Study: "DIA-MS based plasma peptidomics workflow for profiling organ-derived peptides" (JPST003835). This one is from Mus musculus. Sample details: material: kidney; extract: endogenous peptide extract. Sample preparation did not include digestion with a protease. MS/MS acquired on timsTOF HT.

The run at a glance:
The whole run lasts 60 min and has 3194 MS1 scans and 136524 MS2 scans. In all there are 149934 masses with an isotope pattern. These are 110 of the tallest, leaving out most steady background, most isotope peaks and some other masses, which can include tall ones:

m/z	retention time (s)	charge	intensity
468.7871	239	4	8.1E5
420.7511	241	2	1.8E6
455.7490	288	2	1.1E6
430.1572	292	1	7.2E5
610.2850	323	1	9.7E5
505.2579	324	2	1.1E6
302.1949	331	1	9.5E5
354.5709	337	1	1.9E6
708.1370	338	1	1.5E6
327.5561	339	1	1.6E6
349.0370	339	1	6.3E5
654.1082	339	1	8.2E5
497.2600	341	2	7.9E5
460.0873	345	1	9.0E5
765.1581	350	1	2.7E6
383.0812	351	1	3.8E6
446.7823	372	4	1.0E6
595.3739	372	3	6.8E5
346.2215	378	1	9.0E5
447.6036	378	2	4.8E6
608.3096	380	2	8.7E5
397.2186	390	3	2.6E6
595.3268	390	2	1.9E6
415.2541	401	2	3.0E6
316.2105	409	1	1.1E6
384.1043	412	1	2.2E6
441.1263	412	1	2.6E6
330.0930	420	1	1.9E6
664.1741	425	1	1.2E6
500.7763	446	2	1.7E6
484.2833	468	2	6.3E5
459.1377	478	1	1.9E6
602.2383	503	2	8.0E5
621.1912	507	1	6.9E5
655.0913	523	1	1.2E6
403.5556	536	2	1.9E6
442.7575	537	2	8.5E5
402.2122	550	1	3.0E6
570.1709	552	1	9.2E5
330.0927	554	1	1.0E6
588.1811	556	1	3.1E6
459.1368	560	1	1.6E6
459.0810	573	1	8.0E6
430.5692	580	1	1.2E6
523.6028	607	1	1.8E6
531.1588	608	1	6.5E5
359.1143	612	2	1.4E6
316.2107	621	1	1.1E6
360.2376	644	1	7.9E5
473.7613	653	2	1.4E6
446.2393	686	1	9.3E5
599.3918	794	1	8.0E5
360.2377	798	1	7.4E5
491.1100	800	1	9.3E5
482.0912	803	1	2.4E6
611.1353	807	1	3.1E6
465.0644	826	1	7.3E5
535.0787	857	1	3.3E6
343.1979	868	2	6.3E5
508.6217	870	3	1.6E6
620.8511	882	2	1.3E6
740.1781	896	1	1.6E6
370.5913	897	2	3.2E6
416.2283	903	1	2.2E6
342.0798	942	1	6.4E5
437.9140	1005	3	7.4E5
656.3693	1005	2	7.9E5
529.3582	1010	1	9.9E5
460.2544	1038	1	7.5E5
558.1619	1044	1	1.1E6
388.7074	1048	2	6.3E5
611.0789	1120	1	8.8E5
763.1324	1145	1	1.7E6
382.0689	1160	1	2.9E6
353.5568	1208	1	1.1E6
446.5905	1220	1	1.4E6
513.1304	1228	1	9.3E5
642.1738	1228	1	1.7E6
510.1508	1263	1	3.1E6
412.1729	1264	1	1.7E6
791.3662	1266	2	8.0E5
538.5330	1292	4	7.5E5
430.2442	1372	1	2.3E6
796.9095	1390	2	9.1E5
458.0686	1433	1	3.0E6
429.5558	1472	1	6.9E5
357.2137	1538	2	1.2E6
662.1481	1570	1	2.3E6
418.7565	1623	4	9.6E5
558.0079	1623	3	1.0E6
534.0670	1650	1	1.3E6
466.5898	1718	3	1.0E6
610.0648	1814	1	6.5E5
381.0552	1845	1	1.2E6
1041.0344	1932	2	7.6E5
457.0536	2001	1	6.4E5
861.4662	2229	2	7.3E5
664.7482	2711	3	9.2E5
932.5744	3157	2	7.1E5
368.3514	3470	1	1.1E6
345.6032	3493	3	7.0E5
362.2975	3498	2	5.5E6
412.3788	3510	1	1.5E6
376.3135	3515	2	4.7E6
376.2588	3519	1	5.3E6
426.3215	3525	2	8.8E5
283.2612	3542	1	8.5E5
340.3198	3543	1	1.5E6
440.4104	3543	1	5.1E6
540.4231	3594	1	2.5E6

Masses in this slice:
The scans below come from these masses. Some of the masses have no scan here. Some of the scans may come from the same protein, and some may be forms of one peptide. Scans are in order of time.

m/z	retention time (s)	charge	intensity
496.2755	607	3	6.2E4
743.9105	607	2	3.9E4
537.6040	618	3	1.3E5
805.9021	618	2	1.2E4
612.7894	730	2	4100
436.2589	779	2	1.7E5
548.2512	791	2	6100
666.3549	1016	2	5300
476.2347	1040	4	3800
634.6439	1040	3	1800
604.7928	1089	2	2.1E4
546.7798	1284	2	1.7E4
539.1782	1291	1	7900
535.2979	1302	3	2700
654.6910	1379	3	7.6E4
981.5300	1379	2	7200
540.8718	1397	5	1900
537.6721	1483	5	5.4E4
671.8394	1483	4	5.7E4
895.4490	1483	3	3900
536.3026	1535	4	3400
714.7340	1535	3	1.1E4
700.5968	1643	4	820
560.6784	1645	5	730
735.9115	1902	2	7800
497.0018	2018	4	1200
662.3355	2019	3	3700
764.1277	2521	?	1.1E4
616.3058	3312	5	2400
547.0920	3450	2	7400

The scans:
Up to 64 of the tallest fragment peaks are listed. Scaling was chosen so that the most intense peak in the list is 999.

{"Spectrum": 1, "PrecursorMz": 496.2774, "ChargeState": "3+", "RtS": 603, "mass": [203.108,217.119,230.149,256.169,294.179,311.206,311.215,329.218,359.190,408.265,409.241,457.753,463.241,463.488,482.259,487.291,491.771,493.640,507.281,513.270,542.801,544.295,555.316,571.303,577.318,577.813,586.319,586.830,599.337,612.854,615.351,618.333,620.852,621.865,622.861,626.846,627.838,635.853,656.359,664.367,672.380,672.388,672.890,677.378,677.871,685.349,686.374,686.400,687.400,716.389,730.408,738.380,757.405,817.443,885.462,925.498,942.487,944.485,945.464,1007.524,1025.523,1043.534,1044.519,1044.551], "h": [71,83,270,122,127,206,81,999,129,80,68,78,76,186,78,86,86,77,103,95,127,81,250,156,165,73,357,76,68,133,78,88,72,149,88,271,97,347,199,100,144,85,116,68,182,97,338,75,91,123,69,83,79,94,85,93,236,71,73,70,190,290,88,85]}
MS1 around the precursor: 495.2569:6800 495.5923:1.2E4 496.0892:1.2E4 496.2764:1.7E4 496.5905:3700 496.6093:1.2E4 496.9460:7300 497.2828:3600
What each peak is: 217.12 y2 +TP | 730.41 y7 | 230.15 b2 +TK | 329.22 b3 +V | 555.32 b5 +PE | 656.36 b6 +T | 757.41 b7 +T | 885.46 b8 +Q | 507.28 b9++ +K | 542.80 b10++ +A | 586.32 b11++ +S | 635.85 b12++ +V | 686.37 b13++ +T | 457.75 y9-H2O++ | 1043.53 y10-H2O | 1044.52 y10-NH3 | 311.21 b3-H2O | 408.27 b4-H2O | 409.24 b4-NH3 | 577.32 b11-H2O++ | 577.81 b11-NH3++ | 626.85 b12-H2O++ | 677.38 b13-H2O++ | 677.87 b13-NH3++ | 359.19 int. ASVT | 685.35 int. PETTQK
Matches: {"TKVPETTQKASVTP": "very strong, 99%"}
Source protein: GTP:AMP phosphotransferase AK3, mitochondrial (Ak3, Q9WTP7)

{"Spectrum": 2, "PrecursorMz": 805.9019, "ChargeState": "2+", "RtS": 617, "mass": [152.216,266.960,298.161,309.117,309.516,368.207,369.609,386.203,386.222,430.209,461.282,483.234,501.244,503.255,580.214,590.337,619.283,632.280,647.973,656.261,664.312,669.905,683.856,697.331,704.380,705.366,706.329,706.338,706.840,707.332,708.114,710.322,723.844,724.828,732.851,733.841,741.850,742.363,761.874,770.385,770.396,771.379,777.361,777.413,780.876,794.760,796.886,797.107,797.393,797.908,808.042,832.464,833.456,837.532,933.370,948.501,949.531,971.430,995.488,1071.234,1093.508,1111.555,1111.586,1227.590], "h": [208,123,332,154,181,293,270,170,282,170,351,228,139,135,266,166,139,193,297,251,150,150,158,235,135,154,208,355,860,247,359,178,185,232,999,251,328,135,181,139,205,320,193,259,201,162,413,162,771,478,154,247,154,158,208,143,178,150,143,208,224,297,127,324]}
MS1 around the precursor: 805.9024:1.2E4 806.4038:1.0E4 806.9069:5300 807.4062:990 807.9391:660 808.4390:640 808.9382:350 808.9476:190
What each peak is: 461.28 y3 +WKK | 590.34 y4 +E | 704.38 y5 +N | 832.46 y6 +K | 706.34 y10++ | 770.39 y11++ +K | 386.22 b3 +AKW | 501.24 b4 +D | 664.31 b5 +Y | 732.85 b11++ | 697.33 y10-H2O++ | 761.87 y11-NH3++ | 368.21 b3-H2O | 483.23 b4-H2O | 723.84 b11-H2O++ | 796.89 precursor-H2O++ | 797.39 precursor-NH3++ | 430.21 int. KWD
Matches: {"AKWDYDKNEWKK": "very strong, 99%"}
Source protein: Cytochrome c oxidase subunit 4 isoform 1, mitochondrial (Cox4i1, P19783)

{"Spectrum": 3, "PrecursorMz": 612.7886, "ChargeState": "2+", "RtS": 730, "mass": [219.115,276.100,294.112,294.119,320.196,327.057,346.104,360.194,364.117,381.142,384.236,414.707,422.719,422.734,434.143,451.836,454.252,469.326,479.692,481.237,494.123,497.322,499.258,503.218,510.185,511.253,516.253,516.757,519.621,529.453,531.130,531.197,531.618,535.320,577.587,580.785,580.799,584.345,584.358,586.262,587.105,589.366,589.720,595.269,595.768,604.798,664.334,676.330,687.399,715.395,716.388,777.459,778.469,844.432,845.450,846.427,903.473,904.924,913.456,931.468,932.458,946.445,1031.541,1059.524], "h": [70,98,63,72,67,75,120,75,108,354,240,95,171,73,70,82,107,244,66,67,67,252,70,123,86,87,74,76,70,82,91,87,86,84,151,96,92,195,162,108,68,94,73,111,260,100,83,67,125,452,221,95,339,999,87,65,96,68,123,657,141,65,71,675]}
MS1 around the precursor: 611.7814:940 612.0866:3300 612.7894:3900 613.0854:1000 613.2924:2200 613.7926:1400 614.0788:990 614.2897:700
What each peak is: 294.11 y2 +QM[Oxidation] | 381.14 y3 +S | 510.19 y4 +E | 384.24 b3 +LNR | 497.32 b4 +I | 584.36 b5 +S | 715.40 b6 +M | 844.43 b7 +E | 422.72 b7++ | 931.47 b8 +S | 1059.52 b9 +Q | 276.10 y2-H2O | 364.12 y3-NH3 | 913.46 b8-H2O | 469.33 a4 | 687.40 a6 | 903.47 a8
Matches: {"LNRISMESQM[Oxidation]": "very strong, 99%"}
Source protein: Inward rectifier potassium channel 16 (Kcnj16, Q9Z307)

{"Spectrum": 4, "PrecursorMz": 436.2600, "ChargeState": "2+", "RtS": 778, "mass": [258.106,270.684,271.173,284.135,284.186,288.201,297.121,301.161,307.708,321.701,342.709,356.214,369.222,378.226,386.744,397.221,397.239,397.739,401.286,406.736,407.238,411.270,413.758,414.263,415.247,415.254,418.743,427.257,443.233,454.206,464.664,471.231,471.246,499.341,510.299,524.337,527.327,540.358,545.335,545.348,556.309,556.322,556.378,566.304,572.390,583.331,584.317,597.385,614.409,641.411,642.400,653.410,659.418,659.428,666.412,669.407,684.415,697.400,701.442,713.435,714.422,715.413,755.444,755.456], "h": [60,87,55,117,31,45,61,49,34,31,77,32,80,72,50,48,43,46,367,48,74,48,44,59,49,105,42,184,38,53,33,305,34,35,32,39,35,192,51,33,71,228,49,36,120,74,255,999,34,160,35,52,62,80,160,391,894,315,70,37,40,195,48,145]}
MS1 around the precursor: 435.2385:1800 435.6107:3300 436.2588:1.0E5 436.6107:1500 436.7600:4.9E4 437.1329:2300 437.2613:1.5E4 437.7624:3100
What each peak is: 288.20 y2 +LR | 401.29 y3 +L | 614.41 y5 +GR | 307.71 y5++ | 701.44 y6 +S | 386.74 y7++ +A | 258.11 b3 +[Acetyl]-GAS | 471.23 b5 +GR | 584.32 b6 +L | 697.40 b7 +L | 271.17 y2-NH3 | 540.36 y4-NH3 | 270.68 y4-NH3++ | 597.39 y5-NH3 | 684.42 y6-NH3 | 342.71 y6-NH3++ | 755.46 y7-NH3 | 378.23 y7-NH3++ | 297.12 b4-H2O | 454.21 b5-NH3 | 566.30 b6-H2O | 443.23 a5 | 556.32 a6 | 669.41 a7 | 427.26 precursor-H2O++ | 301.16 int. SGR
Matches: {"[Acetyl]-GASGRLLR": "very strong, 99%"}
Source protein: GTP:AMP phosphotransferase AK3, mitochondrial (Ak3, Q9WTP7)

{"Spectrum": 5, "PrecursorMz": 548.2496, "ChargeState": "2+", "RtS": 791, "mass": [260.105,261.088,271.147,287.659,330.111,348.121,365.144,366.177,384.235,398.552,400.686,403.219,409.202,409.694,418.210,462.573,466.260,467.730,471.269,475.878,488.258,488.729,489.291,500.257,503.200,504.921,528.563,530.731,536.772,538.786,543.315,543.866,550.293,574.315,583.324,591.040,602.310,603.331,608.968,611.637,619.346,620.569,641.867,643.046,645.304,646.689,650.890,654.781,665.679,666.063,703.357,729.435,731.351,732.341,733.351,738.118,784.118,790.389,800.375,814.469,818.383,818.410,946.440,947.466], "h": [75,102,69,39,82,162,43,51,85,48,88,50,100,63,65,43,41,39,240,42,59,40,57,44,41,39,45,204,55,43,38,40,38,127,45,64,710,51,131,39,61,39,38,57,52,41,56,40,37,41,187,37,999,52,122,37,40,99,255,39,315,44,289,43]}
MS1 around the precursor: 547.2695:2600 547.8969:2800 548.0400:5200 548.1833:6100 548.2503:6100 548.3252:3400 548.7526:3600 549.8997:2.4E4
What each peak is: 365.14 y3 +SQM | 271.15 b2 +NR | 384.24 b3 +I | 471.27 b4 +S | 602.31 b5 +M | 731.35 b6 +E | 366.18 b6++ | 818.38 b7 +S | 409.69 b7++ | 946.44 b8 +Q | 260.11 y2-H2O | 261.09 y2-NH3 | 348.12 y3-NH3 | 800.38 b7-H2O | 400.69 b7-H2O++ | 574.32 a5 | 703.36 a6 | 790.39 a7
Matches: {"NRISMESQM": "very strong, 99%"}
Source protein: Inward rectifier potassium channel 16 (Kcnj16, Q9Z307)

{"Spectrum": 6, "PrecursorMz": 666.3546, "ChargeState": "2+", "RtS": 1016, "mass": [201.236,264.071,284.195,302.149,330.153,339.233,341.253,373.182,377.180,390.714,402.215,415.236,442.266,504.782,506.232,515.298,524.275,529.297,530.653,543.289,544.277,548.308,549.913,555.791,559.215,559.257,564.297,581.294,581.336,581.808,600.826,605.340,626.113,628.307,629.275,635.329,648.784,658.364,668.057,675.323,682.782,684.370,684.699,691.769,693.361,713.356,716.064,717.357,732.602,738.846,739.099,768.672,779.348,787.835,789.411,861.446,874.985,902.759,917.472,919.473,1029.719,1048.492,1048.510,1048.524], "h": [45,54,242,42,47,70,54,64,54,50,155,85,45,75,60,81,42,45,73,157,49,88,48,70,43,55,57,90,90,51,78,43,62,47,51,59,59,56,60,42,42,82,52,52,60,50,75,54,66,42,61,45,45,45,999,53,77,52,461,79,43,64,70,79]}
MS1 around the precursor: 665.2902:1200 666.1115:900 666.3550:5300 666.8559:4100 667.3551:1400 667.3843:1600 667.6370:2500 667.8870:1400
What each peak is: 548.31 y6 | 635.33 y7 +S | 789.41 y9 +PG | 917.47 y11 +GA | 1048.51 y12 +M | 581.29 y13++ +I | 284.20 b3 +AVI | 415.24 b4 +M | 543.29 b6 +GA | 564.30 b13++ | 675.32 y8-NH3 | 555.79 b13-NH3++ | 515.30 a6
Matches: {"AVIMGAPGSGKGTVS": "very strong, 99%"}
Source protein: GTP:AMP phosphotransferase AK3, mitochondrial (Ak3, Q9WTP7)

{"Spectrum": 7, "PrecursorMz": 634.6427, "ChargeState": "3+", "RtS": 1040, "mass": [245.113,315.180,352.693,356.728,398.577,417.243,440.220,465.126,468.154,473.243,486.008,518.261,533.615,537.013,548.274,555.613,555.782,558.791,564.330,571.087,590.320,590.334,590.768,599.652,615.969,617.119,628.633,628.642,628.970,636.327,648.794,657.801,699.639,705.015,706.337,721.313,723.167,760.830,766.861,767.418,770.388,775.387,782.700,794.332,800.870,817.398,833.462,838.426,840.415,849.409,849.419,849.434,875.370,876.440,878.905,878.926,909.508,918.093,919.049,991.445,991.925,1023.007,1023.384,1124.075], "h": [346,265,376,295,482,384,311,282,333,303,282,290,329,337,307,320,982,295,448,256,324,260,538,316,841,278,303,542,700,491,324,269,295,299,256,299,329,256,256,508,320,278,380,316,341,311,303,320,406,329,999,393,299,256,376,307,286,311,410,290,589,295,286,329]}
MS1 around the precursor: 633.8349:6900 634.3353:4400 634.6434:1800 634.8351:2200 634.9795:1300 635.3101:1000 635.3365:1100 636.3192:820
Against scan 2, the neutral mass is about 291.12 Da heavier. The peaks in common include that scan's y4, y10++ and y11++.
What each peak is: 590.33 y4 | 352.69 y5++ +N | 555.78 y8++ +YDK | 706.34 y10++ +WD | 770.39 y11++ +K | 849.42 y13++ +SA | 721.31 b12++ | 840.42 y13-H2O++ | 473.24 b5-H2O | 590.77 b10-H2O++ | 628.64 precursor-H2O+++ | 628.97 precursor-NH3+++
Matches: {"GFSAKWDYDKNEWKK": "very strong, 99%"}
Source protein: Cytochrome c oxidase subunit 4 isoform 1, mitochondrial (Cox4i1, P19783)

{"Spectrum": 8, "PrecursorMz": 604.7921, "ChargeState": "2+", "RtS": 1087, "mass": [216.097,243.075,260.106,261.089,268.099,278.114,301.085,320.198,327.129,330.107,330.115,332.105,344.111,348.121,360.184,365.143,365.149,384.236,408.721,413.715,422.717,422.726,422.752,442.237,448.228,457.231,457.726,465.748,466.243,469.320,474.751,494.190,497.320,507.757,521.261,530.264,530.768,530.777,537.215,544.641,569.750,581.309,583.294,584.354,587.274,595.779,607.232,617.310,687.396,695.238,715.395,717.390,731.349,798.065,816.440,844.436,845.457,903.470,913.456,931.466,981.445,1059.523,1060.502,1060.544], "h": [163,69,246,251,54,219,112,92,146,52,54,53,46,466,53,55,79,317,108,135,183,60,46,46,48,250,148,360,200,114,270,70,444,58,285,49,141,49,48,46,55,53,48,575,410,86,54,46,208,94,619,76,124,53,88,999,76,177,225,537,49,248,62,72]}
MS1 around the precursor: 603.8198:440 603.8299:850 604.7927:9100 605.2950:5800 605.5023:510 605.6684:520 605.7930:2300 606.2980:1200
Against scan 3, the neutral mass is about 15.99 Da lighter. The peaks in common include scan 3's b3, b4, b5, b6, b7, b7++, b8 and b9. Shifted by that mass: that scan's y2 to 278.11, y3 to 365.15, y4 to 494.19.
What each peak is: 278.11 y2 +QM | 365.15 y3 +S | 494.19 y4 +E | 981.45 y8 | 384.24 b3 +LNR | 497.32 b4 +I | 584.35 b5 +S | 715.40 b6 +M | 844.44 b7 +E | 422.72 b7++ | 931.47 b8 +S | 466.24 b8++ | 1059.52 b9 +Q | 530.26 b9++ | 260.11 y2-H2O | 261.09 y2-NH3 | 348.12 y3-NH3 | 607.23 y5-H2O | 695.24 y6-NH3 | 413.72 b7-H2O++ | 913.46 b8-H2O | 457.23 b8-H2O++ | 457.73 b8-NH3++ | 521.26 b9-H2O++ | 687.40 a6 | 816.44 a7 | 903.47 a8 | 595.78 precursor-H2O++ | 216.10 int. SQ
Matches: {"LNRISMESQM": "very strong, 99%"}
Source protein: Inward rectifier potassium channel 16 (Kcnj16, Q9Z307)

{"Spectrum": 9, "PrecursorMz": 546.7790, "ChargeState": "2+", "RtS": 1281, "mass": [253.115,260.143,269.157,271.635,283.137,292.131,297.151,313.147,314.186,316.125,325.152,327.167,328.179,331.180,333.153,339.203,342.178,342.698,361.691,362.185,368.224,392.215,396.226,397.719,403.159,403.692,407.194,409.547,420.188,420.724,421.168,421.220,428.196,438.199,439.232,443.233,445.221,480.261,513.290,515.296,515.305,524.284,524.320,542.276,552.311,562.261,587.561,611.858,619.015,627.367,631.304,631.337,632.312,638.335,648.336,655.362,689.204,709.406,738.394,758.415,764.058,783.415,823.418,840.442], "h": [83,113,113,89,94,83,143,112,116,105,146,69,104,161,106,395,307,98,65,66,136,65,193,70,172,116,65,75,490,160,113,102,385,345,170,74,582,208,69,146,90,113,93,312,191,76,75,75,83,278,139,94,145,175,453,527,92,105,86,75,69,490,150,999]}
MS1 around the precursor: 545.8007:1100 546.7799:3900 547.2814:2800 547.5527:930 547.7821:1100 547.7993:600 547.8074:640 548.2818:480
What each peak is: 438.20 y4 | 648.34 y6 +PI | 260.14 b2 +MK | 331.18 b3 +A | 445.22 b4 +N | 542.28 b5 +P | 655.36 b6 +I | 783.42 b7 +Q | 392.22 b7++ | 840.44 b8 +G | 420.72 b8++ | 292.13 y3-H2O | 420.19 y4-H2O | 421.17 y4-NH3 | 631.30 y6-NH3 | 428.20 b4-NH3 | 638.34 b6-NH3 | 823.42 b8-NH3 | 627.37 a6 | 339.20 int. PIQ | 396.23 int. ANPI
Matches: {"MKANPIQGFS": "very strong, 99%"}
Source protein: Cytochrome c oxidase subunit 4 isoform 1, mitochondrial (Cox4i1, P19783)

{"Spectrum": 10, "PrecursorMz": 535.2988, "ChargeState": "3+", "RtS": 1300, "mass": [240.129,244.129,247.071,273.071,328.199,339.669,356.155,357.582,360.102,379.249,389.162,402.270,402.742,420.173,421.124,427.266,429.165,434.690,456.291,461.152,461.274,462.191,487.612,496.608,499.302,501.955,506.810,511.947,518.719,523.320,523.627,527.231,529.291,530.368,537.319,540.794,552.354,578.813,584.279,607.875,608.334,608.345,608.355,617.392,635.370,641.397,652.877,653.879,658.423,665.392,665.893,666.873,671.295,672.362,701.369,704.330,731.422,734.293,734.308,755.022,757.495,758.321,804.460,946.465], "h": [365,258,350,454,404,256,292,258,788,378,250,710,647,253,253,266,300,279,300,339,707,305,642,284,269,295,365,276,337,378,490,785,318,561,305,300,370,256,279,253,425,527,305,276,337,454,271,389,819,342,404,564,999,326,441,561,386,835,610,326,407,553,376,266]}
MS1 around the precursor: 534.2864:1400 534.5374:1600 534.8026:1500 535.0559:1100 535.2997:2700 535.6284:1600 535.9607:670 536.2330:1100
What each peak is: 402.27 y4 | 530.37 y5 +K | 658.42 y6 +Q | 757.50 y7 +V | 379.25 y7++ | 607.88 y11++ | 665.39 y12++ +D | 487.61 y13+++ +M | 734.31 b6 | 946.47 b8 +LV | 701.37 b12++ | 641.40 y6-NH3 | 529.29 precursor-H2O+++ | 328.20 int. QKA | 427.27 int. VQKA | 456.29 int. QKAK | 665.89 y12++ isotope
Matches: {"[Acetyl]-TMDKSELVQKAKLA": "very strong, 99%"}
Source protein: 14-3-3 protein beta/alpha (Ywhab, Q9CQV8)

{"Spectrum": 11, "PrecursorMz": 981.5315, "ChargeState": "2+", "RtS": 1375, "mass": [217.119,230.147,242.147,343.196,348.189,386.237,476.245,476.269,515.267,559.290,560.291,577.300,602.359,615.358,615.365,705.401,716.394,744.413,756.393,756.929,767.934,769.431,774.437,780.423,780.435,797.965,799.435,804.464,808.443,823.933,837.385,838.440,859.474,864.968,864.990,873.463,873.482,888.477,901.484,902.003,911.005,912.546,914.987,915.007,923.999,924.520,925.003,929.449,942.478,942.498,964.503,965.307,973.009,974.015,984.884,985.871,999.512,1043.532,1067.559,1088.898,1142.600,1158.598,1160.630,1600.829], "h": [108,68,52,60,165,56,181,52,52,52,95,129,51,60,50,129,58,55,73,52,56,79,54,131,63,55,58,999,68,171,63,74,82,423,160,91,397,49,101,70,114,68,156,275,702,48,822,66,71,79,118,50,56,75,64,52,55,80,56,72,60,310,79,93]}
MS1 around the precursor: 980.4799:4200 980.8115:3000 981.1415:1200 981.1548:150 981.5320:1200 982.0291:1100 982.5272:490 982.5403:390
Against scan 1, the neutral mass is about 475.24 Da heavier. Shared peaks include scan 1's y2. Moved by the same mass, divided by the ion's charge: that scan's b2 to 705.40 (b6 here), b3 to 804.46 (b7 here), b10++ to 780.42 (b14++ here), b11++ to 823.93 (b15++ here), b12++ to 873.48 (b16++ here).
What each peak is: 217.12 y2 +TP | 602.36 y6 | 1158.60 y11 | 348.19 b3 +SFL | 476.25 b4 +Q | 577.30 b5 +T | 705.40 b6 +K | 804.46 b7 +V | 780.42 b14++ | 823.93 b15++ +S | 873.48 b16++ +V | 924.00 b17++ +T | 1043.53 y10-H2O | 799.44 y15-NH3++ | 559.29 b5-H2O | 864.97 b16-NH3++ | 914.99 b17-H2O++ | 973.01 precursor-NH3++ | 343.20 int. LQT | 386.24 int. KASV
Matches: {"SFLQTKVPETTQKASVTP": "very strong, 99%"}
Source protein: GTP:AMP phosphotransferase AK3, mitochondrial (Ak3, Q9WTP7)

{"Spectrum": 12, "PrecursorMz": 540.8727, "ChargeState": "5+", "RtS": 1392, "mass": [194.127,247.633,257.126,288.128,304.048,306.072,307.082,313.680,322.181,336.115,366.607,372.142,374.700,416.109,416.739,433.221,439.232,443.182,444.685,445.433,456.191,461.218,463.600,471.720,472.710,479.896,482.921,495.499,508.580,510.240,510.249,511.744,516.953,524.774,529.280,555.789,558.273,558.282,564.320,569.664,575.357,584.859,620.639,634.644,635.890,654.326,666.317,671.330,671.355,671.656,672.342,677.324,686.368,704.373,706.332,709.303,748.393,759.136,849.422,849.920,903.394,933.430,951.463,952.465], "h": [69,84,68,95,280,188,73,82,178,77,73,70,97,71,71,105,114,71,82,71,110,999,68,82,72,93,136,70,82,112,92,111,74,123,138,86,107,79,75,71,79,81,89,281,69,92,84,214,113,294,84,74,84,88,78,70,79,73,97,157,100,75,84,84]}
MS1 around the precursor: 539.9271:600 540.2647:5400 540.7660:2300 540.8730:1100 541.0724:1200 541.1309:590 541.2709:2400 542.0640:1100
Relative to scan 7, this peptide measures about 798.42 Da heavier. Recurring here: that scan's y8++, y10++ and y13++.
What each peak is: 704.37 y5 | 416.74 y6++ +K | 555.79 y8++ +YD | 706.33 y10++ +WD | 849.42 y13++ +SAK | 951.46 y15++ +GF | 634.64 y15+++ | 677.32 y16+++ +Q | 461.22 b4 | 558.27 b5 +P | 671.36 b6 +I | 666.32 b17+++ | 686.37 y5-H2O | 654.33 b6-NH3 | 433.22 a4 | 849.92 y13++ isotope
Matches: {"M[Oxidation]KANPIQGFSAKWDYDKNEWKK": "strong, 90%"}
Source protein: Cytochrome c oxidase subunit 4 isoform 1, mitochondrial (Cox4i1, P19783)

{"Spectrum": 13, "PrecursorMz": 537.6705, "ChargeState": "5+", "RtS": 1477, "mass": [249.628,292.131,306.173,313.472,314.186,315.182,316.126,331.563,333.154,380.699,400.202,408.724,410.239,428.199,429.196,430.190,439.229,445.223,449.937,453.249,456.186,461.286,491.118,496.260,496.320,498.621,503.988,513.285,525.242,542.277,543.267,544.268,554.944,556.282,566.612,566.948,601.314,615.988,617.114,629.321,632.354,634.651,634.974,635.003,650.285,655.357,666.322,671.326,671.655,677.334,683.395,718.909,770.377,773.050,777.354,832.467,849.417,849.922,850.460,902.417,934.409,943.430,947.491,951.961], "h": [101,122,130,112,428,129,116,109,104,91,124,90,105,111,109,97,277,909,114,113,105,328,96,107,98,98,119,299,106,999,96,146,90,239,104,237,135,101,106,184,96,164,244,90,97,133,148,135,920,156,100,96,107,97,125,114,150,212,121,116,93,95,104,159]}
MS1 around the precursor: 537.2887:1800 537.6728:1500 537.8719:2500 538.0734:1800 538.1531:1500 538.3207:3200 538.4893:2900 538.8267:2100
Against scan 12, the neutral mass is about 16.01 Da lighter. The peaks in common include scan 12's y13++, y15+++ and y16+++. Shifted by that mass: that scan's b6 to 655.36.
What each peak is: 461.29 y3 +WKK | 832.47 y6 +KNE | 947.49 y7 +D | 770.38 y11++ | 849.42 y13++ +SA | 566.61 y13+++ | 634.65 y15+++ +GF | 677.33 y16+++ +Q | 445.22 b4 | 542.28 b5 +P | 655.36 b6 +I | 428.20 b4-NH3 | 525.24 b5-NH3 | 292.13 int. GFS | 333.15 int. QGF | 849.92 y13++ isotope
Matches: {"MKANPIQGFSAKWDYDKNEWKK": "strong, 90%"}
Source protein: Cytochrome c oxidase subunit 4 isoform 1, mitochondrial (Cox4i1, P19783)

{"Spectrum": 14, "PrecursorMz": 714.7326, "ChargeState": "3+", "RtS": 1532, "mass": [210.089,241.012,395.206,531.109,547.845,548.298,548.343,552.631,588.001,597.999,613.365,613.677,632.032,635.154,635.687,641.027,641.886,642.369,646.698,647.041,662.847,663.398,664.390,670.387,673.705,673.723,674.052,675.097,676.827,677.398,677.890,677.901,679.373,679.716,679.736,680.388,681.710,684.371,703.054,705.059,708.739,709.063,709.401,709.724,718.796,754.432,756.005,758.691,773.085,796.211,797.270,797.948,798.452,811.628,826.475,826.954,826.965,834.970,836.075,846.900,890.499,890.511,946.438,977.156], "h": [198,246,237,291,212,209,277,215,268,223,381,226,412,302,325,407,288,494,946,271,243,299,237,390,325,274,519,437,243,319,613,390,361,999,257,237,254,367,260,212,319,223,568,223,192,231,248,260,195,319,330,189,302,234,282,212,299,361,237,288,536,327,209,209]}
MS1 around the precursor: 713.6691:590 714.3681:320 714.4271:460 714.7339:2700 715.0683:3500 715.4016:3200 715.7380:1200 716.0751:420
What each peak is: 548.30 y6 | 395.21 y9++ +PGS | 547.85 b11++ | 613.37 b12++ +M | 641.89 b13++ +G | 677.40 b14++ +A | 754.43 b16++ +PG | 797.95 b17++ +S | 890.50 b19++ +GK | 708.74 precursor-H2O+++ | 709.06 precursor-NH3+++ | 548.34 b11++ isotope | 677.90 b14++ isotope | 798.45 b17++ isotope
Matches: {"GASGRLLRAVIMGAPGSGKGTVS": "strong, 90%"}
Source protein: GTP:AMP phosphotransferase AK3, mitochondrial (Ak3, Q9WTP7)

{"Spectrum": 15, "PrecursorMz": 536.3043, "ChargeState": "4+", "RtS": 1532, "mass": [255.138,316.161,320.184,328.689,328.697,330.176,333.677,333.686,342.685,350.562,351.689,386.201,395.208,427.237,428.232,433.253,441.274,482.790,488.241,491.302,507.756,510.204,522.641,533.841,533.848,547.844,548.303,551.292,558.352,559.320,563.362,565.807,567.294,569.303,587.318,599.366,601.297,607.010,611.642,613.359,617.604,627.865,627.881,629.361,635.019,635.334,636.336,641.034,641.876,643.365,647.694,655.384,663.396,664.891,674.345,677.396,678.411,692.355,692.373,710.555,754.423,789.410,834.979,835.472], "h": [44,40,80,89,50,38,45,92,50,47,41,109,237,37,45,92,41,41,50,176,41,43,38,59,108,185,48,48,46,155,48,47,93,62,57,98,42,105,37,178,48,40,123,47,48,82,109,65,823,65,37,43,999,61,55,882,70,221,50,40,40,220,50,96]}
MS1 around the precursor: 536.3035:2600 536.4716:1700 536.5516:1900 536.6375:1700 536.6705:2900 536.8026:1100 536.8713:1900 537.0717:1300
Same neutral mass as scan 14, in a different charge state and at about the same time. Recurring here: scan 14's b11++, b12++, b13++, b14++, b16++, y6 and y9++.
What each peak is: 548.30 y6 | 635.33 y7 +S | 692.36 y8 +G | 789.41 y9 +P | 395.21 y9++ | 655.38 b7 | 491.30 b10++ +RAV | 547.84 b11++ +I | 613.36 b12++ +M | 641.88 b13++ +G | 677.40 b14++ +A | 754.42 b16++ +PG | 674.35 y8-H2O | 386.20 y9-H2O++ | 433.25 b9-NH3++ | 482.79 b10-NH3++ | 330.18 int. GSGK
Matches: {"GASGRLLRAVIMGAPGSGKGTVS": "strong, 90%"}
Source protein: GTP:AMP phosphotransferase AK3, mitochondrial (Ak3, Q9WTP7)

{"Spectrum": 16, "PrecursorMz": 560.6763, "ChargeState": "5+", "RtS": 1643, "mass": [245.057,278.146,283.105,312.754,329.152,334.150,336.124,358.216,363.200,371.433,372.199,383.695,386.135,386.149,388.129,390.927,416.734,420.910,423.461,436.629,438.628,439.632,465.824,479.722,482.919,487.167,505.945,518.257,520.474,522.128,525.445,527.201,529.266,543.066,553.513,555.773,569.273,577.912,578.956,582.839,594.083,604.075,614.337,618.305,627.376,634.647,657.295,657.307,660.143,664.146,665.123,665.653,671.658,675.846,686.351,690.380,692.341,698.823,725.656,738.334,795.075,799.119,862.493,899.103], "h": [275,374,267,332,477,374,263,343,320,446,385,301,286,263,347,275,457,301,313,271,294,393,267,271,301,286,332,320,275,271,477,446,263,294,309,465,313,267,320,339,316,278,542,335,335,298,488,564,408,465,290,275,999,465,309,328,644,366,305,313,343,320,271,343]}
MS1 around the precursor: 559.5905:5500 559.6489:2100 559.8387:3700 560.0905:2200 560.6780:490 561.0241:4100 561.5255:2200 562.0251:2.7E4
What each peak is: 416.73 y6++ | 555.77 y8++ +YD | 634.65 y15+++ | 657.31 b6 | 329.15 b6++ | 618.31 b16+++ | 686.35 y5-H2O
Matches: {"DMKANPIQGFSAKWDYDKNEWKK": "weak, 60%"}
Source protein: Cytochrome c oxidase subunit 4 isoform 1, mitochondrial (Cox4i1, P19783), if the peptide is right

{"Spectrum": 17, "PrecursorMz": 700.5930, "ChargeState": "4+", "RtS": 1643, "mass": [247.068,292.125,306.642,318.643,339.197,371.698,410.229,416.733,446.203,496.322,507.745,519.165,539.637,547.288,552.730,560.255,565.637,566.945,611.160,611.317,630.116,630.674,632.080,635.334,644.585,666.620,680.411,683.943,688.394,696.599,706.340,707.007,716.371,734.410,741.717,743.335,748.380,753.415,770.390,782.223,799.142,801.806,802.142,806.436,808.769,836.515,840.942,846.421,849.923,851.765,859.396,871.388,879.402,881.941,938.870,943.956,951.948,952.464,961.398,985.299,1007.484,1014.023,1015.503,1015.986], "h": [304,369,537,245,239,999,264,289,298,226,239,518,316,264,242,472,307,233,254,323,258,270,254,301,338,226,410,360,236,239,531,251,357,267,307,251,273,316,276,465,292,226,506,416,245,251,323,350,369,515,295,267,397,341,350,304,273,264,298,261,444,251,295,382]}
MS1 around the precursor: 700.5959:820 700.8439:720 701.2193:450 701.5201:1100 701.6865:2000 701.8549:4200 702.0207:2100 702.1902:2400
What each peak is: 416.73 y6++ | 706.34 y10++ | 1015.50 y16++ | 851.77 y21+++ | 446.20 b4 | 560.26 b5 +N | 770.39 b7 +PI
Matches: {"DMKANPIQGFSAKWDYDKNEWKK": "strong, 90%"}
Source protein: Cytochrome c oxidase subunit 4 isoform 1, mitochondrial (Cox4i1, P19783)

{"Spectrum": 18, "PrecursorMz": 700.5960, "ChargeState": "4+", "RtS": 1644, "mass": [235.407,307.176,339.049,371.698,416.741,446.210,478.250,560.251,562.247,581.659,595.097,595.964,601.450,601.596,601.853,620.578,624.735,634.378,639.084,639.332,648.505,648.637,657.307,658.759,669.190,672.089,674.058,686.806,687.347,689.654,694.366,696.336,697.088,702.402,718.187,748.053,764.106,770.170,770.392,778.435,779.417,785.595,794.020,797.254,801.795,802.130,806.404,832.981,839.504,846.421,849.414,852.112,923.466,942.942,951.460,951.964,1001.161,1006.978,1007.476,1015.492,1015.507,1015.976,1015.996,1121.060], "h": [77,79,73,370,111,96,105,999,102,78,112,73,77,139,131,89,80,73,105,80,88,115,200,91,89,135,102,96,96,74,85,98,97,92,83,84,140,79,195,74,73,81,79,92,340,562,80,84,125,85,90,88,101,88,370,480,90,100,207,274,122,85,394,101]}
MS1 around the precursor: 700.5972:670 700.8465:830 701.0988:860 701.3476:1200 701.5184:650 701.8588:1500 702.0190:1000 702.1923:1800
Same precursor as scan 17 and at about the same time. The peaks in common include that scan's b4, b5, b7, y6++ and y16++.
What each peak is: 416.74 y6++ | 849.41 y13++ | 951.46 y15++ +GF | 1015.49 y16++ +Q | 639.08 y21++++ | 446.21 b4 | 560.25 b5 +N | 657.31 b6 +P | 770.39 b7 +I | 687.35 y5-NH3 | 942.94 y15-NH3++ | 1006.98 y16-NH3++ | 696.34 precursor-NH3++++ | 639.33 y21++++ isotope | 951.96 y15++ isotope | 1007.48 y16-NH3++ isotope | 1016.00 y16++ isotope
Matches: {"DMKANPIQGFSAKWDYDKNEWKK": "strong, 90%"}
Source protein: Cytochrome c oxidase subunit 4 isoform 1, mitochondrial (Cox4i1, P19783)

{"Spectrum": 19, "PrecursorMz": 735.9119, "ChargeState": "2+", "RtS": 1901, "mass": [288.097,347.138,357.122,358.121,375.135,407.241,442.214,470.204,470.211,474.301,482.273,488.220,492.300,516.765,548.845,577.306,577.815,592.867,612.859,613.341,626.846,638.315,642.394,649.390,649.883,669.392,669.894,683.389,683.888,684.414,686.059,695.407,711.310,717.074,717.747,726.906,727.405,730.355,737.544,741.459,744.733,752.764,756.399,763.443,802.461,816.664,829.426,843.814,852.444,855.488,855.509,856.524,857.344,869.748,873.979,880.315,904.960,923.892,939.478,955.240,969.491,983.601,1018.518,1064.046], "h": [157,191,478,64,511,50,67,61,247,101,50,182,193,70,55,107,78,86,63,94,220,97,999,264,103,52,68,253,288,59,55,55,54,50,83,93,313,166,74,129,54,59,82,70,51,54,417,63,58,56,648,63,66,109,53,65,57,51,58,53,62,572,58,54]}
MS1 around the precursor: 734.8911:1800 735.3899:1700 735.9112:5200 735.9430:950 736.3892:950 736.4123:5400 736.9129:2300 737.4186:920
What each peak is: 474.30 y4 | 642.39 y6 +PA | 741.46 y7 +V | 855.51 y8 +N | 983.60 y9 +K | 492.30 y9++ | 548.85 y10++ +I | 649.39 y12++ +NS | 288.10 b2 +[Acetyl]-MN | 375.14 b3 +S | 488.22 b4 +I | 730.36 b6 +KN | 829.43 b7 +V | 577.31 b10++ +PAR | 626.85 b11++ +V | 683.39 b12++ +L | 357.12 b3-H2O | 470.20 b4-H2O | 347.14 a3 | 726.91 precursor-H2O++ | 727.41 precursor-NH3++ | 683.89 b12++ isotope
Matches: {"[Acetyl]-MNSIKNVPARVLS": "very strong, 99%"}
Source protein: Huntingtin-interacting protein 1-related protein (Hip1r, Q9JKY5)

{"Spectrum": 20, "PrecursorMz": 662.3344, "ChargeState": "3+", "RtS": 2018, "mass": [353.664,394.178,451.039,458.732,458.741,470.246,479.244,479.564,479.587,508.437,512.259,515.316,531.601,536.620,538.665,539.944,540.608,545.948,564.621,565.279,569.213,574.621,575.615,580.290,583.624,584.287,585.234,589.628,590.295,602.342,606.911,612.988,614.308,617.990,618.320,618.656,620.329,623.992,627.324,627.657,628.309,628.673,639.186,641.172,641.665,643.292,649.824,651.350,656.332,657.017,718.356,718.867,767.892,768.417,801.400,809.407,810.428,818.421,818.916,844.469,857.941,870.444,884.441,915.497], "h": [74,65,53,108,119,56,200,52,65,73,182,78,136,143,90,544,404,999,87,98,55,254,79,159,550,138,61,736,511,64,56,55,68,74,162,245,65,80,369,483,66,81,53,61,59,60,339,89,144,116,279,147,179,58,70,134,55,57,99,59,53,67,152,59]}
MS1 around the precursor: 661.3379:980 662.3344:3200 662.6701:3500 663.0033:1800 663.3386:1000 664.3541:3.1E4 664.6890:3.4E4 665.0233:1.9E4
What each peak is: 623.99 y16+++ | 353.66 b5++ | 458.73 b7++ +PL | 614.31 b10++ +PDV | 649.82 b11++ +A | 718.36 b12++ +H | 767.89 b13++ +V | 818.42 b14++ +T | 809.41 b14-H2O++ | 656.33 precursor-H2O+++ | 818.92 b14++ isotope
Matches: {"DRRDYPLPDVAHVTMLS": "strong, 90%"}
Source protein: Cytochrome c oxidase subunit 4 isoform 1, mitochondrial (Cox4i1, P19783)

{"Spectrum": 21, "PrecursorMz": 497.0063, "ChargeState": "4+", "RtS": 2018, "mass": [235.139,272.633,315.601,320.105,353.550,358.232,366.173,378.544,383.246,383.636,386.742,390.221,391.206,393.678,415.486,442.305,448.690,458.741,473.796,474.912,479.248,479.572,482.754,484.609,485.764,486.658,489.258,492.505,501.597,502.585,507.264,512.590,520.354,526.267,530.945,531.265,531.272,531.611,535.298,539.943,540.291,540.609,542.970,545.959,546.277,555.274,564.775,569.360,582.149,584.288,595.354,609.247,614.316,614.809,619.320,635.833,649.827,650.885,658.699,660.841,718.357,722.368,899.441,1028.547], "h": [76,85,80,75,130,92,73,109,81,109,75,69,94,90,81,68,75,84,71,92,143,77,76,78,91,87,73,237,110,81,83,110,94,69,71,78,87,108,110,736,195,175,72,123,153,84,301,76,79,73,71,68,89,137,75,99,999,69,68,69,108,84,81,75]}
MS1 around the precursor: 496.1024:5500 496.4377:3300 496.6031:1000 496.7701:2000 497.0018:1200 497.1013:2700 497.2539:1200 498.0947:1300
Same neutral mass as scan 20, at another charge and at about the same time. The peaks in common include scan 20's b7++, b10++, b11++ and b12++.
What each peak is: 458.74 b7++ | 507.26 b8++ +P | 564.78 b9++ +D | 614.32 b10++ +V | 649.83 b11++ +A | 718.36 b12++ +H | 479.25 b12+++ | 526.27 y10-H2O++ | 393.68 b6-NH3++ | 899.44 b7-NH3 | 492.51 precursor-H2O++++ | 619.32 int. PDVAHV
Matches: {"DRRDYPLPDVAHVTMLS": "strong, 90%"}
Source protein: Cytochrome c oxidase subunit 4 isoform 1, mitochondrial (Cox4i1, P19783)

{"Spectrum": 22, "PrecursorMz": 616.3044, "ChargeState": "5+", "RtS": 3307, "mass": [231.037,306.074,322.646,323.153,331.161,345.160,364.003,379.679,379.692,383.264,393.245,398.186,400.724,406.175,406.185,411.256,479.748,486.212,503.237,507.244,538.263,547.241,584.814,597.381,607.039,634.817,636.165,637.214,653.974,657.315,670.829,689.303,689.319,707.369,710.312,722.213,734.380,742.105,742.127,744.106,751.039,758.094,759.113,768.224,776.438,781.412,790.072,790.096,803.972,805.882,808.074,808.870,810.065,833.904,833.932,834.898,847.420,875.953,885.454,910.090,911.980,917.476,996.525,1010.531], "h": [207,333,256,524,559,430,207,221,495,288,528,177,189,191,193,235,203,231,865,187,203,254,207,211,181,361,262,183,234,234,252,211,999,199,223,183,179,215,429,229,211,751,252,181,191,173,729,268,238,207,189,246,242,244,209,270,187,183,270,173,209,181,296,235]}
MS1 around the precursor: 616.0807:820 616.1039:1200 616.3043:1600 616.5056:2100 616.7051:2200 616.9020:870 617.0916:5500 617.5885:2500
What each peak is: none made
Matches: unknown

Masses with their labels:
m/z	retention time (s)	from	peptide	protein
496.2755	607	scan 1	TKVPETTQKASVTP	Ak3
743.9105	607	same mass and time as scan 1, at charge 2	TKVPETTQKASVTP	Ak3
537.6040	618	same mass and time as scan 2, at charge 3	AKWDYDKNEWKK	Cox4i1
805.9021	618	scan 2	AKWDYDKNEWKK	Cox4i1
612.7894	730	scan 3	LNRISMESQM[Oxidation]	Kcnj16
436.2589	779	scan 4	[Acetyl]-GASGRLLR	Ak3
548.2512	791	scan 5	NRISMESQM	Kcnj16
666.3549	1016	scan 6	AVIMGAPGSGKGTVS	Ak3
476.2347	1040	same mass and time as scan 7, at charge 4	GFSAKWDYDKNEWKK	Cox4i1
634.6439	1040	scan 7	GFSAKWDYDKNEWKK	Cox4i1
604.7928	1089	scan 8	LNRISMESQM	Kcnj16
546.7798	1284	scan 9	MKANPIQGFS	Cox4i1
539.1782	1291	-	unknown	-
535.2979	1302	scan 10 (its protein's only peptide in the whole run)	[Acetyl]-TMDKSELVQKAKLA	Ywhab (rests on one peptide)
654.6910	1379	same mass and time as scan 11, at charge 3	SFLQTKVPETTQKASVTP	Ak3
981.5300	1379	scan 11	SFLQTKVPETTQKASVTP	Ak3
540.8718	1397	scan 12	M[Oxidation]KANPIQGFSAKWDYDKNEWKK	Cox4i1
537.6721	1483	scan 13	MKANPIQGFSAKWDYDKNEWKK	Cox4i1
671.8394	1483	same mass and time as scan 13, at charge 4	MKANPIQGFSAKWDYDKNEWKK	Cox4i1
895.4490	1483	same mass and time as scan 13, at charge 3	MKANPIQGFSAKWDYDKNEWKK	Cox4i1
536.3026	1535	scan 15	GASGRLLRAVIMGAPGSGKGTVS	Ak3
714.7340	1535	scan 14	GASGRLLRAVIMGAPGSGKGTVS	Ak3
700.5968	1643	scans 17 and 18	DMKANPIQGFSAKWDYDKNEWKK	Cox4i1
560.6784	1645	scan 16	DMKANPIQGFSAKWDYDKNEWKK (uncertain)	Cox4i1, if the peptide is right
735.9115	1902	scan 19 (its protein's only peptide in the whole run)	[Acetyl]-MNSIKNVPARVLS	Hip1r (rests on one peptide)
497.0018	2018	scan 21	DRRDYPLPDVAHVTMLS	Cox4i1
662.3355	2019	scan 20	DRRDYPLPDVAHVTMLS	Cox4i1
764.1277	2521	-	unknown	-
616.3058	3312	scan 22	unknown	-
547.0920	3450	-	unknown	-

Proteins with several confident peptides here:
- Scans 1, 4, 6, 11, 14 and 15: 5 peptides of GTP:AMP phosphotransferase AK3, mitochondrial (Ak3, Q9WTP7). These scans cover residues 2-24 and 210-227 of its 227 residues.
- Scans 2, 7, 9, 12, 13, 17, 18, 20 and 21: 6 peptides of Cytochrome c oxidase subunit 4 isoform 1, mitochondrial (Cox4i1, P19783). These scans cover residues 40-56 and 147-169 of its 169 residues. Scan 16 may belong here too.
- Scans 3, 5 and 8: 2 peptides of Inward rectifier potassium channel 16 (Kcnj16, Q9Z307). These scans cover residues 410-419 of its 419 residues.